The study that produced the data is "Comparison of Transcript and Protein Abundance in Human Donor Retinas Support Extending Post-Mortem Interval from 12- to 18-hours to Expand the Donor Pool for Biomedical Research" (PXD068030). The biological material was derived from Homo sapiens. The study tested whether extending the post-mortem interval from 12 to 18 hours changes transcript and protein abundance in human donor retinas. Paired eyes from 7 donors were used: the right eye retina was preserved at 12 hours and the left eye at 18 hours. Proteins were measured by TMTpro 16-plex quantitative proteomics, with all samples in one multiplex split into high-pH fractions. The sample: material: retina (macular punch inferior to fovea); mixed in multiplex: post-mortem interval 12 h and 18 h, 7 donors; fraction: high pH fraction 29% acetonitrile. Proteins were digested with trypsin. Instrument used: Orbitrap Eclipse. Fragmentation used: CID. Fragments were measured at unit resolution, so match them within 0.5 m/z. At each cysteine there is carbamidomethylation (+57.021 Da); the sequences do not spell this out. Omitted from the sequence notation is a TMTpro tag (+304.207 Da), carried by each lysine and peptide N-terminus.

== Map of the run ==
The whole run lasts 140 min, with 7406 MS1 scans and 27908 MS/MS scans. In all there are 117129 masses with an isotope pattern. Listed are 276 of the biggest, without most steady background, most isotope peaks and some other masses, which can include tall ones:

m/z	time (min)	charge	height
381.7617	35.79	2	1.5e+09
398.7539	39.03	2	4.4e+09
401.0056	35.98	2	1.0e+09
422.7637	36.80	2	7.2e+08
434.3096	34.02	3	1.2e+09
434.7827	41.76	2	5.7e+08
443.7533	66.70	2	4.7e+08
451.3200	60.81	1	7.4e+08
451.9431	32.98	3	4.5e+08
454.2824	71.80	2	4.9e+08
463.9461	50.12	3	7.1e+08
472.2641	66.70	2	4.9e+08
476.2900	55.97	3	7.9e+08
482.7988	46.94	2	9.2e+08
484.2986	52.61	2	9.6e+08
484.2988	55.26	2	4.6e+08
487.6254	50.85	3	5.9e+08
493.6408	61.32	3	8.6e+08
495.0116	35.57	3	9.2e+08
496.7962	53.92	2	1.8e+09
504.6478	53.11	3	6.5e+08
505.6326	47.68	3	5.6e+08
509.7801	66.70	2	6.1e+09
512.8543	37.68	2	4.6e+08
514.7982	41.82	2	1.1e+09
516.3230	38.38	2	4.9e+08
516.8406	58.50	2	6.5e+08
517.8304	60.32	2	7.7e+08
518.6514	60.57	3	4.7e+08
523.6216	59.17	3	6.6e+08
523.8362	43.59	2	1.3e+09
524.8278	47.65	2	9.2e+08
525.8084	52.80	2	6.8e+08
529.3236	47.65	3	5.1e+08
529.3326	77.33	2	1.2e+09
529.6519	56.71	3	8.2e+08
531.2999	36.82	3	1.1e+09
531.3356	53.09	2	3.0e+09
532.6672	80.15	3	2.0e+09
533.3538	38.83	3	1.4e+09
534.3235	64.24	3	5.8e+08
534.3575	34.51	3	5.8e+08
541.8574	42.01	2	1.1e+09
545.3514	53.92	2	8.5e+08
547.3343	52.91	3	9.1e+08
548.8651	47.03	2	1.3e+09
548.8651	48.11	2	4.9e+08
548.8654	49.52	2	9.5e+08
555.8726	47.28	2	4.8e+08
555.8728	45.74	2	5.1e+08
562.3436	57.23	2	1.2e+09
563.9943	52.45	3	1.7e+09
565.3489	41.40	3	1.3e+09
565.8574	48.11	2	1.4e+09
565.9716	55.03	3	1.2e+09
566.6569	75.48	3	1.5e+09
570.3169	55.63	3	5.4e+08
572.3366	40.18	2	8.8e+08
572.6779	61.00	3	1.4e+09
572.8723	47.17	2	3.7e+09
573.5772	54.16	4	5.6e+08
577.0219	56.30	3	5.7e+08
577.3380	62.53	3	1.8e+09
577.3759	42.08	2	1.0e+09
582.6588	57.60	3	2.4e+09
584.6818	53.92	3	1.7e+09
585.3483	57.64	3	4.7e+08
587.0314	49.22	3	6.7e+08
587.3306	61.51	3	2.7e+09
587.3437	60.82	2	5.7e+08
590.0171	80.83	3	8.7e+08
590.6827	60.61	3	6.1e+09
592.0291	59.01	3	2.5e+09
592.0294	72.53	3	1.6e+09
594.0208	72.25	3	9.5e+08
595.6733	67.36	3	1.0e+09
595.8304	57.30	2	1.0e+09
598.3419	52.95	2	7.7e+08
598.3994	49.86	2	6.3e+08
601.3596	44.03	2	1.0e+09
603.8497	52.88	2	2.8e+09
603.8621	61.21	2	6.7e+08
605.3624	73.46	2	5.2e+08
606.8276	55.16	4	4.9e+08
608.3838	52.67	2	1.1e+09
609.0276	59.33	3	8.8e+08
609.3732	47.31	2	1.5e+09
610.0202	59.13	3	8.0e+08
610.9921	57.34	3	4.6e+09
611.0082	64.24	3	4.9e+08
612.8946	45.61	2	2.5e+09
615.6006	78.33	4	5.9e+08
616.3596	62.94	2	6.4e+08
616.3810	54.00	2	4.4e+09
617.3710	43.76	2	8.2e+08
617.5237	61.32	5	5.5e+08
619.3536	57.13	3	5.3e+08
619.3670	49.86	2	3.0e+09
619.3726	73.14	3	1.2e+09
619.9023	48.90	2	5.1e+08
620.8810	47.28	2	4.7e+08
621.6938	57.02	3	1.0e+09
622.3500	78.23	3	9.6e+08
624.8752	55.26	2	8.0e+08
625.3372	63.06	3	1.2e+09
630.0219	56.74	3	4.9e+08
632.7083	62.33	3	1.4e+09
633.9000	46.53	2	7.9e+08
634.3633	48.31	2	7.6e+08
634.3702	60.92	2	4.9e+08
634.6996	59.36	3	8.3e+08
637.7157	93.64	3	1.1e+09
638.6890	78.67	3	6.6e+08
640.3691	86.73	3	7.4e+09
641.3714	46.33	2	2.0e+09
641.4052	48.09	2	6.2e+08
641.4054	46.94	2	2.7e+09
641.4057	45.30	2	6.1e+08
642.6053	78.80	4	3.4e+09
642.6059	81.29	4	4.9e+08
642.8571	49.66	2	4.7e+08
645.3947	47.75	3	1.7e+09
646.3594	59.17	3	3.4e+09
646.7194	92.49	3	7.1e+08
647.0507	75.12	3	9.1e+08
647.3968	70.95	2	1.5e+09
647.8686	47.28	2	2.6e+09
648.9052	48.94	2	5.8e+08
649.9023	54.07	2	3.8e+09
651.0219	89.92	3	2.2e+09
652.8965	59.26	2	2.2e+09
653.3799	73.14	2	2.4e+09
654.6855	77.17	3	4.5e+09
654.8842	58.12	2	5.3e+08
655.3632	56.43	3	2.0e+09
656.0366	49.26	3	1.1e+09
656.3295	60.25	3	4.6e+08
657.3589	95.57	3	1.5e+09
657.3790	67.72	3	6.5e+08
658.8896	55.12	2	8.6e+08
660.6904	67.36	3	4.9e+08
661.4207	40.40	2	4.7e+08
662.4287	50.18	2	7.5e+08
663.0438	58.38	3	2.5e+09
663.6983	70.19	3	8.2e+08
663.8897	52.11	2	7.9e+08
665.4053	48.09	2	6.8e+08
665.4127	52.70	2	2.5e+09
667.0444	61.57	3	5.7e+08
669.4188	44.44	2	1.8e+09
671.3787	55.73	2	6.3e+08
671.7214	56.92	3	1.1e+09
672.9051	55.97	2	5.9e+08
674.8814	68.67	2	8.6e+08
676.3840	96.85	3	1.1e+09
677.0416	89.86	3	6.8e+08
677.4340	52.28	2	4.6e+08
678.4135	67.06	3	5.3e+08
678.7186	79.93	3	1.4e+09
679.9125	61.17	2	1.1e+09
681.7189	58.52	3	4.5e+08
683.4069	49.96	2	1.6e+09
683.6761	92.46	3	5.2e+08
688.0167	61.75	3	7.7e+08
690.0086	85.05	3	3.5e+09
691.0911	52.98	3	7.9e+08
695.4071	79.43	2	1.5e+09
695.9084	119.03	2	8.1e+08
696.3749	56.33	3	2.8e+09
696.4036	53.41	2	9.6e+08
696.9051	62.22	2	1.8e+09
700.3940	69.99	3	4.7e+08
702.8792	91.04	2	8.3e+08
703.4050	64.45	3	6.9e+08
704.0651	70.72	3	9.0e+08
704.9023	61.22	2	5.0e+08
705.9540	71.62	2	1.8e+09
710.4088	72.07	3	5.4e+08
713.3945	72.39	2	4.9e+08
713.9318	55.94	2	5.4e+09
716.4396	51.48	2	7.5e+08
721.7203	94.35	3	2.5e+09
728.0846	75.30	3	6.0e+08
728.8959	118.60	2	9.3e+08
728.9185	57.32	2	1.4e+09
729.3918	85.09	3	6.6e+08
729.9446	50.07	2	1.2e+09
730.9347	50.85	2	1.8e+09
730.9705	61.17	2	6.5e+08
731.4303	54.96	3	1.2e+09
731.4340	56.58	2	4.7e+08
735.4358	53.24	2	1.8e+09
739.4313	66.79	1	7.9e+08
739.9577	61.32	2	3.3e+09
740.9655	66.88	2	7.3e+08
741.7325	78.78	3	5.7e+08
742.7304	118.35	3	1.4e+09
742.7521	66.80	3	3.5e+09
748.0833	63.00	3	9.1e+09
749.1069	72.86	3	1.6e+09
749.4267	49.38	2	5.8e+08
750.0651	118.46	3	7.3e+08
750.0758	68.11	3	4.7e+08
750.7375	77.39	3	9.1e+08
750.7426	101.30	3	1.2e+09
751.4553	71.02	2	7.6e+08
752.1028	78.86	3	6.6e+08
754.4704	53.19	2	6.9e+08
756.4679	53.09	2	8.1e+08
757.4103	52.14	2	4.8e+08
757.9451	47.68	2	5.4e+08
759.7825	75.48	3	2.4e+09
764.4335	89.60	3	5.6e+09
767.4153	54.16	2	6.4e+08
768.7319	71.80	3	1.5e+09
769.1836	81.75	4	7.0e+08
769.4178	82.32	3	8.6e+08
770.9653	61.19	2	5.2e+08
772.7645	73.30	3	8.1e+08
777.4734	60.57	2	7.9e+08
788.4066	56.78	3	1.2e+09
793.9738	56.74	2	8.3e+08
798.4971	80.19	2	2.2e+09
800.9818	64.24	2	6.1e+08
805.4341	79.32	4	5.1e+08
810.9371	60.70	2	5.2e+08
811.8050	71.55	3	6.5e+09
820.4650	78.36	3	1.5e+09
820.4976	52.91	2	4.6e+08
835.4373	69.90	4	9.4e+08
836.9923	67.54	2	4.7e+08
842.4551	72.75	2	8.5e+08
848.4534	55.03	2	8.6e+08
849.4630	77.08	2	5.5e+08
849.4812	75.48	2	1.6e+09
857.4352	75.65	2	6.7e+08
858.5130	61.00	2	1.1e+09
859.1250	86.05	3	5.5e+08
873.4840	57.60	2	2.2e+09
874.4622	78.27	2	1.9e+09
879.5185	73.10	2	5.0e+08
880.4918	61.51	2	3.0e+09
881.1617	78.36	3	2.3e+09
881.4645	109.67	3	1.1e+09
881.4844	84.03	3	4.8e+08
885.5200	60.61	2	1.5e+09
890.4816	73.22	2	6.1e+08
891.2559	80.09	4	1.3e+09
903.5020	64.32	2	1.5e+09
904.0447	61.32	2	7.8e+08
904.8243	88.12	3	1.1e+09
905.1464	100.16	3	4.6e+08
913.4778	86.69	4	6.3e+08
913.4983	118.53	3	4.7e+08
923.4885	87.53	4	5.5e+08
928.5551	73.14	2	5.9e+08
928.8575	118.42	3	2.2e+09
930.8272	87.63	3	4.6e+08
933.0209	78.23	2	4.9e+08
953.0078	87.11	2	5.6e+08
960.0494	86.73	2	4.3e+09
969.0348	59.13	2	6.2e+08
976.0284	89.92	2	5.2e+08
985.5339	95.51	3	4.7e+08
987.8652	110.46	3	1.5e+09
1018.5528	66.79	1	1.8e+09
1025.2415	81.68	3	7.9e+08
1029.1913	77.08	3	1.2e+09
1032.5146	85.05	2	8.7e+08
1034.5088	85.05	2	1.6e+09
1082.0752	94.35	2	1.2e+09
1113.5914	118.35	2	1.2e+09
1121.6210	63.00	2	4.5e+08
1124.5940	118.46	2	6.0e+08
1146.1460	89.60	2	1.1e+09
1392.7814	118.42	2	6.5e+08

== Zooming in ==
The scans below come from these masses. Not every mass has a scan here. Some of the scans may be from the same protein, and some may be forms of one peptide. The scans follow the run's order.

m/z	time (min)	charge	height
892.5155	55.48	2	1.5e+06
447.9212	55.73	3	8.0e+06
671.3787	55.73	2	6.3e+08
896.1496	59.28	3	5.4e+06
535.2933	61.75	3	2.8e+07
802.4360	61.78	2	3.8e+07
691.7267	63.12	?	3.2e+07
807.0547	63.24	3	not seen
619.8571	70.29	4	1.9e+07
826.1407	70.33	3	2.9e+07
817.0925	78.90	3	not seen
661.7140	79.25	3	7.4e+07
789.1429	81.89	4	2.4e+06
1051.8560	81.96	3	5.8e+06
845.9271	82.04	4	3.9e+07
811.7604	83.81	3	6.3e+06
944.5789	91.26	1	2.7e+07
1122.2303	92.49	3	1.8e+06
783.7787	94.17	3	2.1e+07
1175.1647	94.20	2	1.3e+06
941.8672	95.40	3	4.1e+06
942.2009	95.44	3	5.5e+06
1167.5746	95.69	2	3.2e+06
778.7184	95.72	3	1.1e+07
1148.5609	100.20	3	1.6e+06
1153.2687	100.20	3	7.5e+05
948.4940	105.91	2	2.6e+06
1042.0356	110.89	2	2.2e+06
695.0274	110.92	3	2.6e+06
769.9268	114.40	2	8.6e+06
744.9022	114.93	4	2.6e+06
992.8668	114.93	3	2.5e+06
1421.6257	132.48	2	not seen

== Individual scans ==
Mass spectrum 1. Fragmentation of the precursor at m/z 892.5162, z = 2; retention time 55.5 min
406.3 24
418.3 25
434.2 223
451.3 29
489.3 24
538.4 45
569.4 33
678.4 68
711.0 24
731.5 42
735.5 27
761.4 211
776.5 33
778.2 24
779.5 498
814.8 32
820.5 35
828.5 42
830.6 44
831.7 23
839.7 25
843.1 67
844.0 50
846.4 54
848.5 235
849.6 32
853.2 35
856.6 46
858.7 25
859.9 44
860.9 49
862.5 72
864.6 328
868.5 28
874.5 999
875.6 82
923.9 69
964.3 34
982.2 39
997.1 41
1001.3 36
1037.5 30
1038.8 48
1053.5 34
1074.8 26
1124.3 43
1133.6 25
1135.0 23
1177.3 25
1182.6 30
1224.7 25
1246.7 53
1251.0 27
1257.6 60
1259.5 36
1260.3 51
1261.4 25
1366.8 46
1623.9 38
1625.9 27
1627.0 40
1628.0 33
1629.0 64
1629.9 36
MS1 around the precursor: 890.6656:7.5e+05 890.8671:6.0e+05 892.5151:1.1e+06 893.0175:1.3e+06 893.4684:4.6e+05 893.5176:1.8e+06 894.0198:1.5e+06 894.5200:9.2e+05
Fragment assignments:
- y1+ +K, 451.3
- y2+ +S, 538.4
- y6+, 1053.5
- y7+ +E, 1182.6
- y9+ +AL, 1366.8
- b1+ +L, 418.3
- b2+ +A, 489.3
- b4+ +LE, 731.5
- b7+ +CQN, 1133.6
- b8+ +I, 1246.7
- y1-NH3+, 434.2
Peptide: LALECQNISK (good)

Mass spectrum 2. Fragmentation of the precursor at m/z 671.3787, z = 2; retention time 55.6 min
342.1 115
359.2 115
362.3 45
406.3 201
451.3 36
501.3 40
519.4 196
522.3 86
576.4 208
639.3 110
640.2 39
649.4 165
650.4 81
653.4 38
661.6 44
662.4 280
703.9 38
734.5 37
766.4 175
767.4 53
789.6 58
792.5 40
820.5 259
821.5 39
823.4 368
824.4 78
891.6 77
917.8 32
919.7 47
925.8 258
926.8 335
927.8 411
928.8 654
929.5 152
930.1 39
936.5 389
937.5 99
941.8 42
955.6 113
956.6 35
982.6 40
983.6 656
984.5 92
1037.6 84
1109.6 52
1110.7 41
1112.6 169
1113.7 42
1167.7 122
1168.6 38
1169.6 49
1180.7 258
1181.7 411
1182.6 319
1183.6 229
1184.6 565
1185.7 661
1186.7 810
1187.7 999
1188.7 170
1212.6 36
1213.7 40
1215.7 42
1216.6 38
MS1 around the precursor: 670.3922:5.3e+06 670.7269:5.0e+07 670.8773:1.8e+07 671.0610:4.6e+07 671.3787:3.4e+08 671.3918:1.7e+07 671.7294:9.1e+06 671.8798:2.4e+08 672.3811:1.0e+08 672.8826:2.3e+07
Fragment assignments:
- y3+ +PSR, 359.2
- y4+ +Y, 522.3
- y6+ +PF, 766.4
- y7+ +G, 823.4
- y8+ +L, 936.5
- b1+ +T, 406.3
- b2+ +L, 519.4
- b3+ +G, 576.4
- b5+ +PF, 820.5
- b6+ +Y, 983.6
- b8+ +PS, 1167.7
- y3-NH3+, 342.1
- b2-H2O+, 501.3
- a5+, 792.5
- a6+, 955.6
- prec-H2O++, 662.4
- y6+ M+1, 767.4
- b5+ M+1, 821.5
- y7+ M+1, 824.4
- y8+ M+1, 937.5
- b6+ M+1, 984.5
- b8+ M+1, 1168.6
Peptide: TLGPFYPSR (firm)

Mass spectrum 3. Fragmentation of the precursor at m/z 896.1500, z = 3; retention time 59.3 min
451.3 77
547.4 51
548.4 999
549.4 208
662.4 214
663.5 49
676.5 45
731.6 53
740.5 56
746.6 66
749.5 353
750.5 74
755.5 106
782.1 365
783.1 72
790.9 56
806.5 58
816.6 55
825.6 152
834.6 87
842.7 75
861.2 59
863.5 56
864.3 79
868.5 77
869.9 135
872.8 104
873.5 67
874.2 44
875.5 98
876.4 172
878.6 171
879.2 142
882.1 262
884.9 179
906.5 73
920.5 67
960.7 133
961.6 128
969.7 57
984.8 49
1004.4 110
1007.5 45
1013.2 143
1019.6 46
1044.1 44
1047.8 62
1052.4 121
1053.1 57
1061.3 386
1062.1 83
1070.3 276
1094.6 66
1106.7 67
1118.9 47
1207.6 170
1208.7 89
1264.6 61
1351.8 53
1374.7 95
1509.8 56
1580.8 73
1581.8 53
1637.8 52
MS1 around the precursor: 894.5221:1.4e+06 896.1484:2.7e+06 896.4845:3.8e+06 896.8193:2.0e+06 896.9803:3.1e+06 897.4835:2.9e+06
Fragment assignments:
- y1+ +K, 451.3
- y2+ +P, 548.4
- y3+ +N, 662.4
- y4+ +S, 749.5
- y5+ +R[Deamidated], 906.5
- y6+ +L, 1019.6
- y7+ +S, 1106.7
- y12++, 740.5
- b4+, 806.5
- b5+ +N, 920.5
- b6+ +S, 1007.5
- b7+ +S, 1094.6
- b8+ +L, 1207.6
- b9+ +G, 1264.6
- b10+ +S, 1351.8
- b10++, 676.5
- b12+ +GT, 1509.8
- b12++, 755.5
- b13+ +A, 1580.8
- b13++, 790.9
- b14++ +S, 834.6
- b16++ +LR[Deamidated], 969.7
- b17++ +S, 1013.2
- b18++ +N, 1070.3
- b13-H2O++, 782.1
- b14-H2O++, 825.6
- b15-H2O++, 882.1
- b16-H2O++, 960.7
- b18-H2O++, 1061.3
- y2+ M+1, 549.4
- y3+ M+1, 663.5
- y4+ M+1, 750.5
- b8+ M+1, 1208.7
- b13+ M+1, 1581.8
Peptide: EQLMNSSLGSGTASLR[Deamidated]SNPK (good)

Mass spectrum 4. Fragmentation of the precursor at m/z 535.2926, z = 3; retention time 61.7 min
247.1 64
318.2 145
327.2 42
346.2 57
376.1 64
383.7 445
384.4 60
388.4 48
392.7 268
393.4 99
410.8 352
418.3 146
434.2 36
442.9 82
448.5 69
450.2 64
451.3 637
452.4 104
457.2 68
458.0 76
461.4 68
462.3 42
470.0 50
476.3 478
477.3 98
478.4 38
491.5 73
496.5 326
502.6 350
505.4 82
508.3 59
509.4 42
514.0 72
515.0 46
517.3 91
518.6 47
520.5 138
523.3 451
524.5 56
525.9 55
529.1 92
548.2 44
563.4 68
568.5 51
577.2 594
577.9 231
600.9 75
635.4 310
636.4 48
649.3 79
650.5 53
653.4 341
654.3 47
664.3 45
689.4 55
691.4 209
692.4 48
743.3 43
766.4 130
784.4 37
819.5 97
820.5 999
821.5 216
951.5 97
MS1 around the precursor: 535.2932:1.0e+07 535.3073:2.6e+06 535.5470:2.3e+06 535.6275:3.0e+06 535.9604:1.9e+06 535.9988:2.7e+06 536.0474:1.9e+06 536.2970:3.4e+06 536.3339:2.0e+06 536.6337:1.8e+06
Fragment assignments:
- y1+ +K, 451.3
- y3+ +DS, 653.4
- y3++, 327.2
- y4+ +M, 784.4
- y4++, 392.7
- y5++ +E, 457.2
- b1+ +I, 418.3
- b2+ +S, 505.4
- b3+ +W, 691.4
- b4+ +E, 820.5
- b4++, 410.8
- b5+ +M, 951.5
- b5++, 476.3
- b7++ +DS, 577.2
- y4-H2O+, 766.4
- y1+ M+1, 452.4
- y3+ M+1, 654.3
- b3+ M+1, 692.4
- b4+ M+1, 821.5
Peptide: ISWEMDSK (firm)

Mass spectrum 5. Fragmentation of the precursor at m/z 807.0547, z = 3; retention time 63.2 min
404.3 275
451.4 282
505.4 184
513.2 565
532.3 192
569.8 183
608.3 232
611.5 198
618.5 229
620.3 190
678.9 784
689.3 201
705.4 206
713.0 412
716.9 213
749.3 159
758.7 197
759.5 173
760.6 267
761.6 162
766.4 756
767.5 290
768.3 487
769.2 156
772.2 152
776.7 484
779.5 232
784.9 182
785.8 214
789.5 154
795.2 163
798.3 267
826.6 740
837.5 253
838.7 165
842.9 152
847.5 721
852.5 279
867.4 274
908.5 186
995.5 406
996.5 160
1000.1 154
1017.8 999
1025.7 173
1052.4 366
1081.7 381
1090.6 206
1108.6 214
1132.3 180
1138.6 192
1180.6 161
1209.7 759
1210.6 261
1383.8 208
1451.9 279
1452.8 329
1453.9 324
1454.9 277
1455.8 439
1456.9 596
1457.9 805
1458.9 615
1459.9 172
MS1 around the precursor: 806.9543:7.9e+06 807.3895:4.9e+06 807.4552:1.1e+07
Fragment assignments:
- y5+, 608.3
- y6+ +C, 768.3
- y7+ +V, 867.4
- y8+ +Q, 995.5
- y9+ +G, 1052.4
- y10+ +Q, 1180.6
- b7+, 1025.7
- b8+ +L, 1138.6
- b9++ +T, 620.3
- b11++ +QG, 713.0
- b13++ +QV, 826.6
- b9-H2O++, 611.5
- y6+ M+1, 769.2
- y8+ M+1, 996.5
Peptide: GALM[Oxidation]ANFLTQGQVCCN[Deamidated]GTR (good)

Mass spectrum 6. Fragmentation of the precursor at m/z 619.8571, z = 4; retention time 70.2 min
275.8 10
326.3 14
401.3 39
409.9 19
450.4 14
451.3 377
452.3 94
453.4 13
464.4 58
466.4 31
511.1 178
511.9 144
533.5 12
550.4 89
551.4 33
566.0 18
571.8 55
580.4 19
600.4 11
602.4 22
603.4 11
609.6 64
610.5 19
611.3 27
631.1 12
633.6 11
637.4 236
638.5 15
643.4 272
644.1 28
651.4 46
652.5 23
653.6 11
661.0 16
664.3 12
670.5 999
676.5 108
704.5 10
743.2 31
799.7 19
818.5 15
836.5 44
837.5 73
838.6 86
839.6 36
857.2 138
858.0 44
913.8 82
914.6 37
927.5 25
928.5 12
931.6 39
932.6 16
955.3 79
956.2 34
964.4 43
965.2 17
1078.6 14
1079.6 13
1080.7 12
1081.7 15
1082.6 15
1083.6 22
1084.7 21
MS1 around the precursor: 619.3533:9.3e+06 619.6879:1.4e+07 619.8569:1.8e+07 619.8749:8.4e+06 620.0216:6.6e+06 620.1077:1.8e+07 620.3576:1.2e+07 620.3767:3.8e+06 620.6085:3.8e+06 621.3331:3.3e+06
Fragment assignments:
- y1+ +K, 451.3
- y2+ +V, 550.4
- y3+ +T, 651.4
- b10++, 743.2
- b12++ +LD, 857.2
- b13++ +I, 913.8
- b6-NH3+, 927.5
- a3+, 602.4
- y1+ M+1, 452.3
- y2+ M+1, 551.4
- y3+ M+1, 652.5
- b6-NH3+ M+1, 928.5
Peptide: EVPNTVHQFQLDITVK (firm)

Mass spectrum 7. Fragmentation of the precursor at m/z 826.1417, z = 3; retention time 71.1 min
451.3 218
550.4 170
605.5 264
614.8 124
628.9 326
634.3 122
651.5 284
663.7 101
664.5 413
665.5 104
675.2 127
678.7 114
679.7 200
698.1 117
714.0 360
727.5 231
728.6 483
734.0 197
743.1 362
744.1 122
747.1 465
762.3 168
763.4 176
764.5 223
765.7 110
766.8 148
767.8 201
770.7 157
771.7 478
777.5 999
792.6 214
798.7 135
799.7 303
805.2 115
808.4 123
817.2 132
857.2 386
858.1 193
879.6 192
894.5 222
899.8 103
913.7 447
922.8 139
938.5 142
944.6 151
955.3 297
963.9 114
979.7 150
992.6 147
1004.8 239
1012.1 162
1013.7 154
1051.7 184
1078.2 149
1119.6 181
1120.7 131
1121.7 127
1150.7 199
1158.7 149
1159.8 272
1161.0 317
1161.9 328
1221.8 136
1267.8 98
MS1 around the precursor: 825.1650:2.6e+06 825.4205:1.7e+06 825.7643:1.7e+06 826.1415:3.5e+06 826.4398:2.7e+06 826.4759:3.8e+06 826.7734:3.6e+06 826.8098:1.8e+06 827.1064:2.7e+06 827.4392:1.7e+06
The same neutral mass as scan 6, in a different charge state. Shared peaks include scan 6's b10++, b12++, b13++, y1+, y2+ and y3+.
Fragment assignments:
- y1+ +K, 451.3
- y2+ +V, 550.4
- y3+ +T, 651.5
- y4+ +I, 764.5
- y5+ +D, 879.6
- y6+ +L, 992.6
- y8+ +FQ, 1267.8
- y10++ +HQ, 766.8
- b6+, 944.6
- b8++ +HQ, 605.5
- b10++ +FQ, 743.1
- b11++ +L, 799.7
- b12++ +D, 857.2
- b13++ +I, 913.7
- y8++ or y3-NH3+, 634.3
- y4+ M+1, 765.7
Peptide: EVPNTVHQFQLDITVK (firm)

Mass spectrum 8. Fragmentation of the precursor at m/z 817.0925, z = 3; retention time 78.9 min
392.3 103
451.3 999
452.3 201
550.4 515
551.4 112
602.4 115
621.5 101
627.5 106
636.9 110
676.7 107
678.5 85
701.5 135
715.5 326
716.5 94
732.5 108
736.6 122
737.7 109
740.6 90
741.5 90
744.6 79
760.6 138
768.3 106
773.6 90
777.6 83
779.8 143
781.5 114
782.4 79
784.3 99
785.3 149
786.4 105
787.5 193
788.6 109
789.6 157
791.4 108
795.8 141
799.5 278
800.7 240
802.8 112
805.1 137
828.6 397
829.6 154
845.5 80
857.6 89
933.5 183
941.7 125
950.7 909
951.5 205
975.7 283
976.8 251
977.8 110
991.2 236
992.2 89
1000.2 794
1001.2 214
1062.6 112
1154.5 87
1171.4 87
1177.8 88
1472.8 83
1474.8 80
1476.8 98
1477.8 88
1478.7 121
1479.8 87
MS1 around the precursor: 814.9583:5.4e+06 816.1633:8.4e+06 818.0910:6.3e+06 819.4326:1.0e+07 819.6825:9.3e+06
Fragment assignments:
- y1+ +K, 451.3
- y2+ +V, 550.4
- y3+ +A, 621.5
- y4+ +N[Deamidated], 736.6
- y8++, 636.9
- y10+ +SD, 1474.8
- b1+ +S, 392.3
- b3+ +PL, 602.4
- b4+ +I, 715.5
- b5+ +I, 828.6
- b6+ +F, 975.7
- b7+ +S, 1062.6
- b8+ +D, 1177.8
- b12++, 857.6
- b14++ +N[Deamidated]A, 950.7
- b15++ +V, 1000.2
- b14-H2O++, 941.7
- b15-H2O++, 991.2
- y1+ M+1, 452.3
- y2+ M+1, 551.4
- b4+ M+1, 716.5
- b5+ M+1, 829.6
Peptide: SPLIIFSDCDM[Oxidation]NN[Deamidated]AVK (good) or SPLIIFSDCDM[Oxidation]N[Deamidated]NAVK (speculative)

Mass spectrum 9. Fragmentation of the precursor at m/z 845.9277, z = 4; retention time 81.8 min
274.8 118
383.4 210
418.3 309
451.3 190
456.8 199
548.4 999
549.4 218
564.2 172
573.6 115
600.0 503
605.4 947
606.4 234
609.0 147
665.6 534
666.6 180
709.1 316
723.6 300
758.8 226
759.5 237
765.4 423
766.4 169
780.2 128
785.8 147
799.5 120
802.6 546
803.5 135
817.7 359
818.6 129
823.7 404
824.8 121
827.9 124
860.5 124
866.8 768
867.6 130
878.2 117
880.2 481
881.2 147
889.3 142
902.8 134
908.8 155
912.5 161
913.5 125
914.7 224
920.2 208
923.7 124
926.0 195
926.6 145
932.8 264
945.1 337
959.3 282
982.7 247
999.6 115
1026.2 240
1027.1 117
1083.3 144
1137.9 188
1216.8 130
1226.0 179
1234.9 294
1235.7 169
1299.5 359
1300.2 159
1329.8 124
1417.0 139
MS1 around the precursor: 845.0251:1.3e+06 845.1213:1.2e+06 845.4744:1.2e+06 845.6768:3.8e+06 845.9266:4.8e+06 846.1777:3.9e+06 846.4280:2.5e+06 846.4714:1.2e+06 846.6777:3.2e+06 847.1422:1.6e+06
Fragment assignments:
- y1+ +K, 451.3
- y2+ +P, 548.4
- y2++, 274.8
- y3+ +G, 605.4
- y4+ +C, 765.4
- y4++, 383.4
- y5+ +F, 912.5
- y10++, 723.6
- y12++ +SA, 802.6
- y14++ +SL, 902.8
- y15++ +C, 982.7
- y16++ +S, 1026.2
- b1+ +L, 418.3
- b10+, 1329.8
- b11++ +S, 709.1
- b14++ +CSL, 889.3
- b15++ +S, 932.8
- b21++, 1234.9
- b13-H2O++, 823.7
- b14-H2O++, 880.2
- b15-H2O++, 923.7
- b16-H2O++, 959.3
- b22-H2O++, 1299.5
- b9+ or y20-H2O++, 1216.8
- y20++ or b21-H2O++, 1226.0
- b24++ or b11+, 1417.0
- y2+ M+1, 549.4
- y3+ M+1, 606.4
- y4+ M+1, 766.4
Peptide: LPSNVDQSALSCSLSADGM[Oxidation]LTFCGPK at M+1 (firm)

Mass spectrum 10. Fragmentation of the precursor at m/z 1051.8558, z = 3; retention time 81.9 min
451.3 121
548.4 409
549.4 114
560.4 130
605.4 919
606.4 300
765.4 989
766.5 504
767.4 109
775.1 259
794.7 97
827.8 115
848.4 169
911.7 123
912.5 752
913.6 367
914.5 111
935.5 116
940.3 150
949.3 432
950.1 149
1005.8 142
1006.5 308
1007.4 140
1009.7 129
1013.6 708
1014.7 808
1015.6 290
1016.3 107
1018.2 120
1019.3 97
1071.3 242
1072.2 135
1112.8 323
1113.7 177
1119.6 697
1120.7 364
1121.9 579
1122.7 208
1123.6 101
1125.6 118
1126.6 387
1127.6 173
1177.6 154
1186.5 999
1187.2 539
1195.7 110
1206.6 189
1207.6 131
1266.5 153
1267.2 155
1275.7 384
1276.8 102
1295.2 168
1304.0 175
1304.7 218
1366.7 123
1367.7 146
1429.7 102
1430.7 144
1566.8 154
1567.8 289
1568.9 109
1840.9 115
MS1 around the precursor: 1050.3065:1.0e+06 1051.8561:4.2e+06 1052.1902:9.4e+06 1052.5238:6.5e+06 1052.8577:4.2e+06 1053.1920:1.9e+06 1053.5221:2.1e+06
Fragment assignments:
- y1+ +K, 451.3
- y2+ +P, 548.4
- y4+ +CG, 765.4
- y5+ +F, 912.5
- y6+ +T, 1013.6
- y7+ +L, 1126.6
- y10+ +DGM, 1429.7
- y12++ +SA, 794.7
- y16++, 1018.2
- b5+, 848.4
- b6+ +S, 935.5
- b7+ +A, 1006.5
- b8+ +L, 1119.6
- b8++, 560.4
- b9+ +S, 1206.6
- b10+ +C, 1366.7
- b12+ +SL, 1566.8
- b13++ +S, 827.8
- b16++ +ADG, 949.3
- b17++ +M, 1014.7
- b18++ +L, 1071.3
- b19++ +T, 1121.9
- b22++ +FCG, 1304.0
- b12-H2O++, 775.1
- b15-H2O++, 911.7
- b19-H2O++, 1112.8
- y3+ or b3+, 605.4
- y2+ M+1, 549.4
- y4+ M+1, 766.5
- y5+ M+1, 913.6
- b7+ M+1, 1007.4
- b8+ M+1, 1120.7
- y7+ M+1, 1127.6
- b9+ M+1, 1207.6
Peptide: SNVDQSALSCSLSADGMLTFCGPK (firm)

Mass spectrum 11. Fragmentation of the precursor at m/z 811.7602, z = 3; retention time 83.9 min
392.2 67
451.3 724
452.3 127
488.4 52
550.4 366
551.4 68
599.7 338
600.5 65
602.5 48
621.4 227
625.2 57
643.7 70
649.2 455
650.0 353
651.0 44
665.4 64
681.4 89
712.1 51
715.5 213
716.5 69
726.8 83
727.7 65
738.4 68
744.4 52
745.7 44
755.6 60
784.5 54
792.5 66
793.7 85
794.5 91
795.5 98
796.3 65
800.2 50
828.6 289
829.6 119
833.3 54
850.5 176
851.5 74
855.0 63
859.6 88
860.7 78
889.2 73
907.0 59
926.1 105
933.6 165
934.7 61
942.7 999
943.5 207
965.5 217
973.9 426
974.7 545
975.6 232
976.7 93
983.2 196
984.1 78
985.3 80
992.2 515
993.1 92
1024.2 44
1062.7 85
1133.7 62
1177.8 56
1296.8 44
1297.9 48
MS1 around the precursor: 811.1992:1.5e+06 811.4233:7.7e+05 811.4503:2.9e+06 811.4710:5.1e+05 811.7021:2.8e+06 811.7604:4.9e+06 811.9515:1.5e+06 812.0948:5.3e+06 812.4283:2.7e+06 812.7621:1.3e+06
Against scan 8, the neutral mass is about 16.00 Da lighter. Recurring here: scan 8's b3+, b4+, b5+, b7+, b8+, y1+, y2+ and y3+. Moved by the same mass, divided by the ion's charge: scan 8's b14++ to 942.7, b15++ to 992.2.
Fragment assignments:
- y1+ +K, 451.3
- y2+ +V, 550.4
- y3+ +A, 621.4
- y5+ +NN[Deamidated], 850.5
- b1+ +S, 392.2
- b3+ +PL, 602.5
- b4+ +I, 715.5
- b5+ +I, 828.6
- b7+ +FS, 1062.7
- b8+ +D, 1177.8
- b10++ +CD, 726.8
- b11++ +M, 792.5
- b13++ +NN[Deamidated], 907.0
- b14++ +A, 942.7
- b15++ +V, 992.2
- y11-H2O++, 794.5
- b14-H2O++, 933.6
- b15-H2O++, 983.2
- y1+ M+1, 452.3
- y2+ M+1, 551.4
- b4+ M+1, 716.5
- b5+ M+1, 829.6
- y5+ M+1, 851.5
Peptide: SPLIIFSDCDMNN[Deamidated]AVK (tentative) or SPLIIFSDCDMN[Deamidated]NAVK (tentative)

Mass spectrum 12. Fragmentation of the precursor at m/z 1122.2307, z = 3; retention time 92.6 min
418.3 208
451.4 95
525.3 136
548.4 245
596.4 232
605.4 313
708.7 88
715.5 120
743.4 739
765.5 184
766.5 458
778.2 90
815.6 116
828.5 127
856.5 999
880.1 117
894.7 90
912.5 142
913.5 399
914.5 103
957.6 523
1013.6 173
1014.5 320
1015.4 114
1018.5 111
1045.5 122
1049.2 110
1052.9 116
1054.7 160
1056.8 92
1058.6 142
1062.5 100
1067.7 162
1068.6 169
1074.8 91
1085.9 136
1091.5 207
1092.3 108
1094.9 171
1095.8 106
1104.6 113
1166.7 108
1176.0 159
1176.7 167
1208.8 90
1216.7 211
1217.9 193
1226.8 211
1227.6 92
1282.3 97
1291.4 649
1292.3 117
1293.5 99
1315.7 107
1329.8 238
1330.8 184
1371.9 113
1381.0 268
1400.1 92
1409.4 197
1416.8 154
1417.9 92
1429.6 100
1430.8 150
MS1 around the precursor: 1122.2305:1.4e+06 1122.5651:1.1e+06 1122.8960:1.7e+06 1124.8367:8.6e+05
Fragment assignments: no assignments
Peptide: unassigned

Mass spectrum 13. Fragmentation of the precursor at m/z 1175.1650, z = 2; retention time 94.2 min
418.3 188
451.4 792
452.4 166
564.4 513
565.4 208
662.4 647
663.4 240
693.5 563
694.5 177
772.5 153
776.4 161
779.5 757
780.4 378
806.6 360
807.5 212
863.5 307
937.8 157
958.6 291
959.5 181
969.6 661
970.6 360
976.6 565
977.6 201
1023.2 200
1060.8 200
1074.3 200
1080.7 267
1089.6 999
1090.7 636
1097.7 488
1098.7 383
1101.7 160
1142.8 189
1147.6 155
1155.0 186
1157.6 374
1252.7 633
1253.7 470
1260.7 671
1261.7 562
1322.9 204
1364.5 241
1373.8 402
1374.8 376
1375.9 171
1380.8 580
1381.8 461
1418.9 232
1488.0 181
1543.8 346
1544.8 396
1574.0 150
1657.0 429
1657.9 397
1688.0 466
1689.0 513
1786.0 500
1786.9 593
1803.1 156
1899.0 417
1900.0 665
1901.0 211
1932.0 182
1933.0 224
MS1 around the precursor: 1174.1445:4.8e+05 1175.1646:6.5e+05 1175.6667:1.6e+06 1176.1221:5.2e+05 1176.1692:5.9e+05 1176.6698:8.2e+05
Fragment assignments:
- y1+ +K, 451.4
- y2+ +I, 564.4
- y3+ +E, 693.5
- y4+ +L, 806.6
- y5+ +Y, 969.6
- y6+ +Q, 1097.7
- y7+ +Y, 1260.7
- y8+ +L, 1373.8
- y10+ +SL, 1574.0
- y11+ +N, 1688.0
- y12+ +D, 1803.1
- y13+ +E, 1932.0
- b1+ +I, 418.3
- b3+ +ED, 662.4
- b4+ +N, 776.4
- b5+ +S, 863.5
- b6+ +L, 976.6
- b7+ +L, 1089.6
- b8+ +Y, 1252.7
- b9+ +Q, 1380.8
- b10+ +Y, 1543.8
- b11+ +L, 1657.0
- b12+ +E, 1786.0
- b13+ +I, 1899.0
- y6-NH3+, 1080.7
- b6-H2O+, 958.6
- y1+ M+1, 452.4
- y2+ M+1, 565.4
- b3+ M+1, 663.4
- y3+ M+1, 694.5
- y4+ M+1, 807.5
- y5+ M+1, 970.6
- b6+ M+1, 977.6
- b7+ M+1, 1090.7
- y6+ M+1, 1098.7
- b8+ M+1, 1253.7
- y7+ M+1, 1261.7
- y8+ M+1, 1374.8
- b9+ M+1, 1381.8
- b10+ M+1, 1544.8
- b11+ M+1, 1657.9
- y11+ M+1, 1689.0
- b12+ M+1, 1786.9
- y13+ M+1, 1933.0
Peptide: IEDNSLLYQYLEIK (firm)

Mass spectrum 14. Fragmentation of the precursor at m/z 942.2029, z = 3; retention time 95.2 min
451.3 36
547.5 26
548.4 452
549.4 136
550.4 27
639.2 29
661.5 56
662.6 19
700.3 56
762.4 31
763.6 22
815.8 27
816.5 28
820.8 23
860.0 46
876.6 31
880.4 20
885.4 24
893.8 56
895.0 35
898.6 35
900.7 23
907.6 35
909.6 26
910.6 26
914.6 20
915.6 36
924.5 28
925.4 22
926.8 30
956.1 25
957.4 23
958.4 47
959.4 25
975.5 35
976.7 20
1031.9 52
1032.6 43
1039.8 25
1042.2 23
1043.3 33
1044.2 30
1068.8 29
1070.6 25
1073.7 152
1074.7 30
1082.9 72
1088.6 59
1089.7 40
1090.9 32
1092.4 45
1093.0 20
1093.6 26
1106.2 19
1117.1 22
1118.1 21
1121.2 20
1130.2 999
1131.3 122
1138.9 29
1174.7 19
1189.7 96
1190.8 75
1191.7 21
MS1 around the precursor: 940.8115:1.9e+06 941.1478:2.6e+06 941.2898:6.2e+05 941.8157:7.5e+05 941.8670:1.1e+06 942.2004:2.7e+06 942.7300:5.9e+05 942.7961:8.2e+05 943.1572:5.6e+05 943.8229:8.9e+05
Fragment assignments:
- y1+ +K, 451.3
- y2+ +P, 548.4
- y3+ +L, 661.5
- y4+ +T, 762.4
- y5+ +F, 909.6
- b5+, 876.6
- b6+ +V, 975.5
- b7+ +L, 1088.6
- b8+ +T, 1189.7
- b7-H2O+, 1070.6
- y2+ M+1, 549.4
- y3+ M+1, 662.6
- b6+ M+1, 976.7
- b7+ M+1, 1089.7
- b8+ M+1, 1190.8
Peptide: LGCQIVLTPELEGAEFTLPK at M+1 (firm)

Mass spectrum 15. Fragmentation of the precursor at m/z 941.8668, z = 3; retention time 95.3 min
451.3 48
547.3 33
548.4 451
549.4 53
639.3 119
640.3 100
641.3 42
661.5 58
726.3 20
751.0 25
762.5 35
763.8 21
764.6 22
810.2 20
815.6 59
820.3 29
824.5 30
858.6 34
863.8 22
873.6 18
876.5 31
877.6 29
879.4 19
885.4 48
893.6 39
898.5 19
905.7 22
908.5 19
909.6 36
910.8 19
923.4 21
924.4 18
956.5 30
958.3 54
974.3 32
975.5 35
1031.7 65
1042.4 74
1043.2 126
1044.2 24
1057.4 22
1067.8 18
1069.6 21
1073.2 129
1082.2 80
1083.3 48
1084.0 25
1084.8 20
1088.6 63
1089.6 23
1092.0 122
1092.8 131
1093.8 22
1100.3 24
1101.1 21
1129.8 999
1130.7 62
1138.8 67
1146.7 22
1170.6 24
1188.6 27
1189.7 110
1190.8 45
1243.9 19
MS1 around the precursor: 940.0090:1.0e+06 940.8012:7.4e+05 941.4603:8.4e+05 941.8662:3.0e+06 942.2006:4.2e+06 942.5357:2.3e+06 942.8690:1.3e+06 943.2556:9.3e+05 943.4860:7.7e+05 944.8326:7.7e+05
Fragment assignments:
- y1+ +K, 451.3
- y2+ +P, 548.4
- y3+ +L, 661.5
- y4+ +T, 762.5
- y5+ +F, 909.6
- b5+, 876.5
- b6+ +V, 975.5
- b7+ +L, 1088.6
- b8+ +T, 1189.7
- b14++, 893.6
- b17++ +EFT, 1082.2
- y7-NH3+, 1092.8
- b17-H2O++, 1073.2
- b18-H2O++, 1129.8
- y2+ M+1, 549.4
- b7+ M+1, 1089.6
- y7-NH3+ M+1, 1093.8
- b8+ M+1, 1190.8
Peptide: LGCQIVLTPELEGAEFTLPK (firm)

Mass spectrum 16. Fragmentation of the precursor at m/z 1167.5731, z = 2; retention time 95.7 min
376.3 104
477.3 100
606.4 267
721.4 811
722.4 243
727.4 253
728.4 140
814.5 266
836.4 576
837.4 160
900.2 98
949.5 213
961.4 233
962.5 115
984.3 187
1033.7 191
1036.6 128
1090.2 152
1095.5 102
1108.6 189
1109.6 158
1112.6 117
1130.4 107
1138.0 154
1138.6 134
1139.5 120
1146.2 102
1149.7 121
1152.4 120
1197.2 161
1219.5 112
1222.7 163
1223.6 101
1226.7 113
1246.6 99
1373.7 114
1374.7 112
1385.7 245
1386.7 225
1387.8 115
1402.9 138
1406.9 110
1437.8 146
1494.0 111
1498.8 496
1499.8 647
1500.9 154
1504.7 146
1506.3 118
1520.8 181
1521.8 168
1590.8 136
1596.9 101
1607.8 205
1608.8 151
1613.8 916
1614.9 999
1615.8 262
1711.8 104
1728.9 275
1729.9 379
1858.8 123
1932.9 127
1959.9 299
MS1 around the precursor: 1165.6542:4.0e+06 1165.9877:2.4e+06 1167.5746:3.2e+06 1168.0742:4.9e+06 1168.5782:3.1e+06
Fragment assignments:
- y6+, 727.4
- y7+ +S, 814.5
- y8+ +F, 961.4
- y9+ +F, 1108.6
- y10+ +N, 1222.7
- y11+ +Y, 1385.7
- y12+ +I, 1498.8
- y13+ +D, 1613.8
- y14+ +N[Deamidated], 1728.9
- b1+ +A, 376.3
- b2+ +T, 477.3
- b3+ +E, 606.4
- b4+ +N[Deamidated], 721.4
- b5+ +D, 836.4
- b6+ +I, 949.5
- b7+ +Y, 1112.6
- b8+ +N, 1226.7
- b9+ +F, 1373.7
- b10+ +F, 1520.8
- b11+ +S, 1607.8
- y14-NH3+, 1711.8
- b7-NH3+, 1095.5
- b11-NH3+, 1590.8
- b4+ M+1, 722.4
- y6+ M+1, 728.4
- b5+ M+1, 837.4
- y8+ M+1, 962.5
- y9+ M+1, 1109.6
- y10+ M+1, 1223.6
- b9+ M+1, 1374.7
- y11+ M+1, 1386.7
- b10+ M+1, 1521.8
- b11+ M+1, 1608.8
- y13+ M+1, 1614.9
Peptide: ATEN[Deamidated]DIYNFFSPLNPMR (firm)

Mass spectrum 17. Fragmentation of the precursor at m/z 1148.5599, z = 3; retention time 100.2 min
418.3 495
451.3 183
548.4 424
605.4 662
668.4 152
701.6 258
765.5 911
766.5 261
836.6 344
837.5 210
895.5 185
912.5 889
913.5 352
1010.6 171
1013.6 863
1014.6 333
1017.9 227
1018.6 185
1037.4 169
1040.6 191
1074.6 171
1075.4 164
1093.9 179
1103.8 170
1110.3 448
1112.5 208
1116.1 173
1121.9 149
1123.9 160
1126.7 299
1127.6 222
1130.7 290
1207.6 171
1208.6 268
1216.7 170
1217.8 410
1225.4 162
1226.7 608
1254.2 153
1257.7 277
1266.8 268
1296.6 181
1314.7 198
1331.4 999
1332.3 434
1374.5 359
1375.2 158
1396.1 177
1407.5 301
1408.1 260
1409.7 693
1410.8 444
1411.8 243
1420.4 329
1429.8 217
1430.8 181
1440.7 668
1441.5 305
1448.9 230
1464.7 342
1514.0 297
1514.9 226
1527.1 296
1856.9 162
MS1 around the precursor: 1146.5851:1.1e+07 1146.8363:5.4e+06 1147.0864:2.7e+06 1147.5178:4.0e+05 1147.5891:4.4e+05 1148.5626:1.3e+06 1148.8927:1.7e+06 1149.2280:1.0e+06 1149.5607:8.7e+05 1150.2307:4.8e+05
Against scan 10, the neutral mass is about 290.11 Da heavier. The peaks in common include that scan's y1+, y2+, y4+, y5+, y6+, y7+, y10+ and y16++. Moved by the same mass, divided by the ion's charge: that scan's b7+ to 1296.6 (b9+ here), b8+ to 1409.7 (b10+ here), b12+ to 1856.9 (b14+ here), b16++ to 1093.9 (b18++ here), b22++ to 1448.9 (b24++ here).
Fragment assignments:
- y1+ +K, 451.3
- y2+ +P, 548.4
- y3+ +G, 605.4
- y4+ +C, 765.5
- y5+ +F, 912.5
- y6+ +T, 1013.6
- y7+ +L, 1126.7
- y8+ +M, 1257.7
- y9+ +G, 1314.7
- y10+ +D, 1429.8
- y16++, 1017.9
- y17++ +L, 1074.6
- y18++ +A, 1110.3
- y25++, 1514.0
- b1+ +L, 418.3
- b5+, 895.5
- b6+ +D, 1010.6
- b9+ +QSA, 1296.6
- b10+ +L, 1409.7
- b14+, 1856.9
- b18++, 1093.9
- b23++, 1420.4
- b24++ +G, 1448.9
- b7-H3PO4+, 1040.6
- b22-H2O++, 1331.4
- b8-NH3+ or y20-H2O++, 1208.6
- y20++ or b21-H3PO4++, 1217.8
- b21++ or y21-NH3++, 1266.8
- y25-H3PO4++ or y24++, 1464.7
- prec-H3PO4+++, 1116.1
- y4+ M+1, 766.5
- y5+ M+1, 913.5
- y6+ M+1, 1014.6
- b10+ M+1, 1410.8
- y10+ M+1, 1430.8
Peptide: LPS[Phospho]NVDQSALSCSLSADGMLTFCGPK (good)

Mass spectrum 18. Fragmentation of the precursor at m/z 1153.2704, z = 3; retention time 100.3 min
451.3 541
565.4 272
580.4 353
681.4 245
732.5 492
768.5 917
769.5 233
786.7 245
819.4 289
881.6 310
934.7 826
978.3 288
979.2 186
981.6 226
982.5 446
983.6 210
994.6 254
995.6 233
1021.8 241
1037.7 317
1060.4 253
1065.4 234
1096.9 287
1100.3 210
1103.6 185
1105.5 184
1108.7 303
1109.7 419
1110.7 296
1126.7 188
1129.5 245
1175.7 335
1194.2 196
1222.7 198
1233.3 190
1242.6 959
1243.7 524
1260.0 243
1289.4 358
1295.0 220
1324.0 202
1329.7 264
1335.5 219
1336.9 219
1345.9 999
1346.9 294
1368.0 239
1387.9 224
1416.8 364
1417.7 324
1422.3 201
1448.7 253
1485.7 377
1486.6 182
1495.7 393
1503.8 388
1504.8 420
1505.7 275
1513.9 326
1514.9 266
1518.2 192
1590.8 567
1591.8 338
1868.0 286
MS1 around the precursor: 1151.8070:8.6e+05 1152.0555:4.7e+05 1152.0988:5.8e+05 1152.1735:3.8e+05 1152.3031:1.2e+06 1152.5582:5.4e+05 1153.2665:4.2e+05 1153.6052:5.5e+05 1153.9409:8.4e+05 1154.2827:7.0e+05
Fragment assignments:
- y1+ +K, 451.3
- y2+ +E, 580.4
- y3+ +T, 681.4
- y4+ +S, 768.5
- y5+ +L, 881.6
- y6+ +L, 994.6
- y7+ +D, 1109.7
- y8+ +L, 1222.7
- y10+ +YQ, 1513.9
- y14+, 1868.0
- y14++, 934.7
- y15++ +S, 978.3
- y16++ +S, 1021.8
- y17++ +S, 1065.4
- y18++ +S, 1108.7
- b5+, 819.4
- b6+ +Y, 982.5
- b7+ +F, 1129.5
- b7++, 565.4
- b8+ +I, 1242.6
- b9+ +S, 1329.7
- b10+ +S, 1416.8
- b11+ +S, 1503.8
- b12+ +S, 1590.8
- b21++, 1289.4
- b22++ +L, 1345.9
- b11-H2O+, 1485.7
- b22-H2O++, 1336.9
- y4+ M+1, 769.5
- b6+ M+1, 983.6
- y7+ M+1, 1110.7
- b8+ M+1, 1243.7
- b10+ M+1, 1417.7
- b11-H2O+ M+1, 1486.6
- y10+ M+1, 1514.9
- b12+ M+1, 1591.8
Peptide: GNDVEYFISSSSPSGLYQLDLLSTEK (firm)

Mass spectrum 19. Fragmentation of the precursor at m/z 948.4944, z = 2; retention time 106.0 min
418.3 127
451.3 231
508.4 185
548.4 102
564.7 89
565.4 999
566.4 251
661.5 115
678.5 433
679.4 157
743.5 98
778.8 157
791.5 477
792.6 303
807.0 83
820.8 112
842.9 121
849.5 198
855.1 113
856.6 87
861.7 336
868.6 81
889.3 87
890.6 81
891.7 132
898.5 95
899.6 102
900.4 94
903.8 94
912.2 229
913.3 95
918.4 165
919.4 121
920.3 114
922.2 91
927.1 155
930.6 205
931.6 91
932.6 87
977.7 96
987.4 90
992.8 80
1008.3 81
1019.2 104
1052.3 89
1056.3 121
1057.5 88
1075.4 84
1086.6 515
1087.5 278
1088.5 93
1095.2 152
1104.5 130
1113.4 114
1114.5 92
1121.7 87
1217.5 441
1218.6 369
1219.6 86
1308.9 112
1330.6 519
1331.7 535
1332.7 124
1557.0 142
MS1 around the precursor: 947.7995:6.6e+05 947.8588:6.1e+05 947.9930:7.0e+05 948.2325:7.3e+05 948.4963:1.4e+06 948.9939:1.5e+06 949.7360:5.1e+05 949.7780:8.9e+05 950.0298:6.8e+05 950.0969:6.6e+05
Fragment assignments:
- y1+ +K, 451.3
- y2+ +N, 565.4
- y4+ +PE, 791.5
- b3+ +EDE, 678.5
- b9+, 1331.7
- y2-NH3+, 548.4
- y2+ M+1, 566.4
- b3+ M+1, 679.4
- y4+ M+1, 792.6
- b9+ M+1, 1332.7
Peptide: EDEGEIQPENK (speculative)

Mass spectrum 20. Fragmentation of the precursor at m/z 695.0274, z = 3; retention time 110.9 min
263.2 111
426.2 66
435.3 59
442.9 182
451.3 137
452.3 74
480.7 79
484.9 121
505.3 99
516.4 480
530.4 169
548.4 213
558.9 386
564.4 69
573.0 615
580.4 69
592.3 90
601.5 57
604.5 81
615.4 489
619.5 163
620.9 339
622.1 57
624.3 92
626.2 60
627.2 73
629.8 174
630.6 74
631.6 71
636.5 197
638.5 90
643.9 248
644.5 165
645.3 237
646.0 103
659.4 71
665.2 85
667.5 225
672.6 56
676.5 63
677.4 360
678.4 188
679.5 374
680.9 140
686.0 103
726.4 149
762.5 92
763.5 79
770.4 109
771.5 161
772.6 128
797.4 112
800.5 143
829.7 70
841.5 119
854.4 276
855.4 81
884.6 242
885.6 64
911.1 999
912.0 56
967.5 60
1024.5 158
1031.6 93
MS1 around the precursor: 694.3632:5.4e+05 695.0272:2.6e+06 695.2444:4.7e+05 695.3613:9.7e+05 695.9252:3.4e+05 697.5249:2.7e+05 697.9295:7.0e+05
Fragment assignments:
- y2+ +PF, 263.2
- y3+ +Y, 426.2
- y5+ +WN, 726.4
- y6+ +A, 797.4
- y7+ +G, 854.4
- y8+ +I, 967.5
- y9+ +G, 1024.5
- b3+ +EPL, 644.5
- b5+ +GV, 800.5
- b8++ +CVG, 558.9
- b9++ +I, 615.4
- b10++ +G, 643.9
- b11++ +A, 679.5
- b13++ +WN, 829.7
- b14++ +Y, 911.1
- a7+, 1031.6
- y7+ M+1, 855.4
Peptide: EPLGVCVGIGAWNYPF (good)

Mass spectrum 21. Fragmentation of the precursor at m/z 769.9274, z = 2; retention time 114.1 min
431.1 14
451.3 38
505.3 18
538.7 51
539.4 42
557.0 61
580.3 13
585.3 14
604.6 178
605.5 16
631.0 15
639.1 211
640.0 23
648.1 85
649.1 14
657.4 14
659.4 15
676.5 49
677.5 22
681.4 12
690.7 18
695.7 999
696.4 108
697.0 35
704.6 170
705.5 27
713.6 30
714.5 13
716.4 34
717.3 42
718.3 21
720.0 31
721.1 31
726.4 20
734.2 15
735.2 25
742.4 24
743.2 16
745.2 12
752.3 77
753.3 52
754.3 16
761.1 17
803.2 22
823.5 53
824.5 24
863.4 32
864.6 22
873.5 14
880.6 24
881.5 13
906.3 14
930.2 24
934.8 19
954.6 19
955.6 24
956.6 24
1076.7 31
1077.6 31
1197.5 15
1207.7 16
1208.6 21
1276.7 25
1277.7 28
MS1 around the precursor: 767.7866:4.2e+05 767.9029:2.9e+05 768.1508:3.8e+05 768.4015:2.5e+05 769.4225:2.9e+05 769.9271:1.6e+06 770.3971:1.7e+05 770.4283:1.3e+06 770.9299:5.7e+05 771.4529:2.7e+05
Fragment assignments:
- y7+, 716.4
- y8+ +F, 863.4
- b3+ +EEI, 676.5
- b4+ +F, 823.5
- b5+ +G, 880.6
- b7+ +PV, 1076.7
- b8+ +M, 1207.7
- b9-H2O+, 1276.7
- b3+ M+1, 677.5
- b4+ M+1, 824.5
- y8+ M+1, 864.6
- b5+ M+1, 881.5
Peptide: EEIFGPVMSIL (good)

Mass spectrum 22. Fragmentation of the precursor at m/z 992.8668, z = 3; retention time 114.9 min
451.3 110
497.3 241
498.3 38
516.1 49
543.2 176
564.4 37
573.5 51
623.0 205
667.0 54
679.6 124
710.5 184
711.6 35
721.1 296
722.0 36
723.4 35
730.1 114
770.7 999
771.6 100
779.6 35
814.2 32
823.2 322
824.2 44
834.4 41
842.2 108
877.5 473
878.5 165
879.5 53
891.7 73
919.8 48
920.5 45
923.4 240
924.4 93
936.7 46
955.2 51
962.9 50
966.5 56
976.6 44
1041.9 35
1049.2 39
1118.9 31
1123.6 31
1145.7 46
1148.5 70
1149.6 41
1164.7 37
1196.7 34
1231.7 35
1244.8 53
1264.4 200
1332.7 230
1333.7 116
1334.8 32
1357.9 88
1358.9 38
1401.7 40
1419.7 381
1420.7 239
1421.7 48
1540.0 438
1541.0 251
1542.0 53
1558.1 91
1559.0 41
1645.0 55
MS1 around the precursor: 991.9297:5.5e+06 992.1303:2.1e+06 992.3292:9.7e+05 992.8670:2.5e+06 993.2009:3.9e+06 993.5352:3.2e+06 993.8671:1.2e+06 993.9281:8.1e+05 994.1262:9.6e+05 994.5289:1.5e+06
Fragment assignments:
- y5+, 497.3
- y7+ +PE, 723.4
- y9+ +PG, 877.5
- y12+ +DGD, 1164.7
- y14+ +PA, 1332.7
- y14++, 667.0
- y15+ +S, 1419.7
- y15++, 710.5
- b6++, 451.3
- b8+ +ED, 1145.7
- b9+ +V, 1244.8
- b9++, 623.0
- b10+ +L, 1357.9
- b10++, 679.6
- b11++ +T, 730.1
- b12+ +V, 1558.1
- b13+ +S, 1645.0
- b13++, 823.2
- b12-H2O+, 1540.0
- b13-H2O++, 814.2
- b22-H2O++, 1231.7
- y5+ M+1, 498.3
- y9+ M+1, 878.5
- y14+ M+1, 1333.7
- b10+ M+1, 1358.9
- y15+ M+1, 1420.7
- b12-H2O+ M+1, 1541.0
- b12+ M+1, 1559.0
Peptide: VLLSLAEDVLTVSPADGDPGPEPGAPR (good)

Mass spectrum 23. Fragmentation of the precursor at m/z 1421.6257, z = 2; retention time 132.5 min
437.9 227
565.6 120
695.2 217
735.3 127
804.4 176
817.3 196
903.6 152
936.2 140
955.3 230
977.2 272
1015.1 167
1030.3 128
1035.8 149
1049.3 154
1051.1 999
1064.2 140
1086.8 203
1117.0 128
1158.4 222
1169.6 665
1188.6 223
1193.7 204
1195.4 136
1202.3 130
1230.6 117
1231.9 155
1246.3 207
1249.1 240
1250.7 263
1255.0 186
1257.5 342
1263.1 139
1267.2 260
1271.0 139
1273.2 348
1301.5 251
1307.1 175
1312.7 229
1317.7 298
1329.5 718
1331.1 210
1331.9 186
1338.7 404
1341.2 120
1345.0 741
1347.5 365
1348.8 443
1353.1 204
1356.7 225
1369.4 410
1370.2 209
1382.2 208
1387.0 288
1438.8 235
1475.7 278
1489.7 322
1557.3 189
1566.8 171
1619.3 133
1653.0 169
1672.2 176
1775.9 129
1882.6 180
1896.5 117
Fragment assignments: no assignments
Peptide: no confident match

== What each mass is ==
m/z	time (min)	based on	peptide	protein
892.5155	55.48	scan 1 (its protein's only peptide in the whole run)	LALECQNISK	BTBD8 (rests on one peptide)
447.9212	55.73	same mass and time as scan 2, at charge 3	TLGPFYPSR	CRYAA
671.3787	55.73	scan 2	TLGPFYPSR	CRYAA
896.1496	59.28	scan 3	EQLMNSSLGSGTASLR[Deamidated]SNPK	DLG4
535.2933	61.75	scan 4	ISWEMDSK	PHYHIPL
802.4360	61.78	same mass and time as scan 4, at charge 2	ISWEMDSK	PHYHIPL
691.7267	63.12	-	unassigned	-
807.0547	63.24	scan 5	GALM[Oxidation]ANFLTQGQVCCN[Deamidated]GTR	ALDH9A1
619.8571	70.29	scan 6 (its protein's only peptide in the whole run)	EVPNTVHQFQLDITVK	NDUFA6 (rests on one peptide)
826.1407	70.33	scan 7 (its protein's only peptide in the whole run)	EVPNTVHQFQLDITVK	NDUFA6 (rests on one peptide)
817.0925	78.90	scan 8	SPLIIFSDCDM[Oxidation]NN[Deamidated]AVK (site uncertain)	ALDH9A1
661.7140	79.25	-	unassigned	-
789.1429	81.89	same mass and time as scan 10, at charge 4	SNVDQSALSCSLSADGMLTFCGPK	CRYAA
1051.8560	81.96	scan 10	SNVDQSALSCSLSADGMLTFCGPK	CRYAA
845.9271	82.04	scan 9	LPSNVDQSALSCSLSADGM[Oxidation]LTFCGPK at M+1	CRYAA
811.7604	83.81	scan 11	SPLIIFSDCDMNN[Deamidated]AVK (site uncertain)	ALDH9A1
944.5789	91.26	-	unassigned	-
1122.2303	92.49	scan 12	unassigned	-
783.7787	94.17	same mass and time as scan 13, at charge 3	IEDNSLLYQYLEIK	GLMN
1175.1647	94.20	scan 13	IEDNSLLYQYLEIK	GLMN
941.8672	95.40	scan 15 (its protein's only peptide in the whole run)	LGCQIVLTPELEGAEFTLPK	FDX2 (rests on one peptide)
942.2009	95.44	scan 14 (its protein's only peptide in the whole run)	LGCQIVLTPELEGAEFTLPK at M+1	FDX2 (rests on one peptide)
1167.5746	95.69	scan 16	ATEN[Deamidated]DIYNFFSPLNPMR	HNRNPH2
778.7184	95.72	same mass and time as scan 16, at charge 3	ATEN[Deamidated]DIYNFFSPLNPMR	HNRNPH2
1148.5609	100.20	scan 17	LPS[Phospho]NVDQSALSCSLSADGMLTFCGPK	CRYAA
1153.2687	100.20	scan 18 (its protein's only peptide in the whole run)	GNDVEYFISSSSPSGLYQLDLLSTEK	NDNF (rests on one peptide)
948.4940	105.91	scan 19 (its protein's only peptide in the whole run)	EDEGEIQPENK (only a guess)	SHTN1, if the peptide is right (rests on one peptide)
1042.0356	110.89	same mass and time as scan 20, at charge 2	EPLGVCVGIGAWNYPF	ALDH9A1
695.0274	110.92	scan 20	EPLGVCVGIGAWNYPF	ALDH9A1
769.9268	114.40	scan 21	EEIFGPVMSIL	ALDH9A1
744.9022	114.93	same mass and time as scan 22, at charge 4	VLLSLAEDVLTVSPADGDPGPEPGAPR	SNTA1
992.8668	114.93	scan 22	VLLSLAEDVLTVSPADGDPGPEPGAPR	SNTA1
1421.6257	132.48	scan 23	unassigned	-

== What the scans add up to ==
- Scans 2, 9, 10 and 17: 3 peptides of Alpha-crystallin A chain (CRYAA, P02489). These scans cover residues 13-21 and 120-145 of its 173 residues.
- Scans 5, 8, 11, 20 and 21: 4 peptides of 4-trimethylaminobutyraldehyde dehydrogenase (ALDH9A1, P49189). These scans cover residues 145-160, 259-293 and 390-400 of its 494 residues.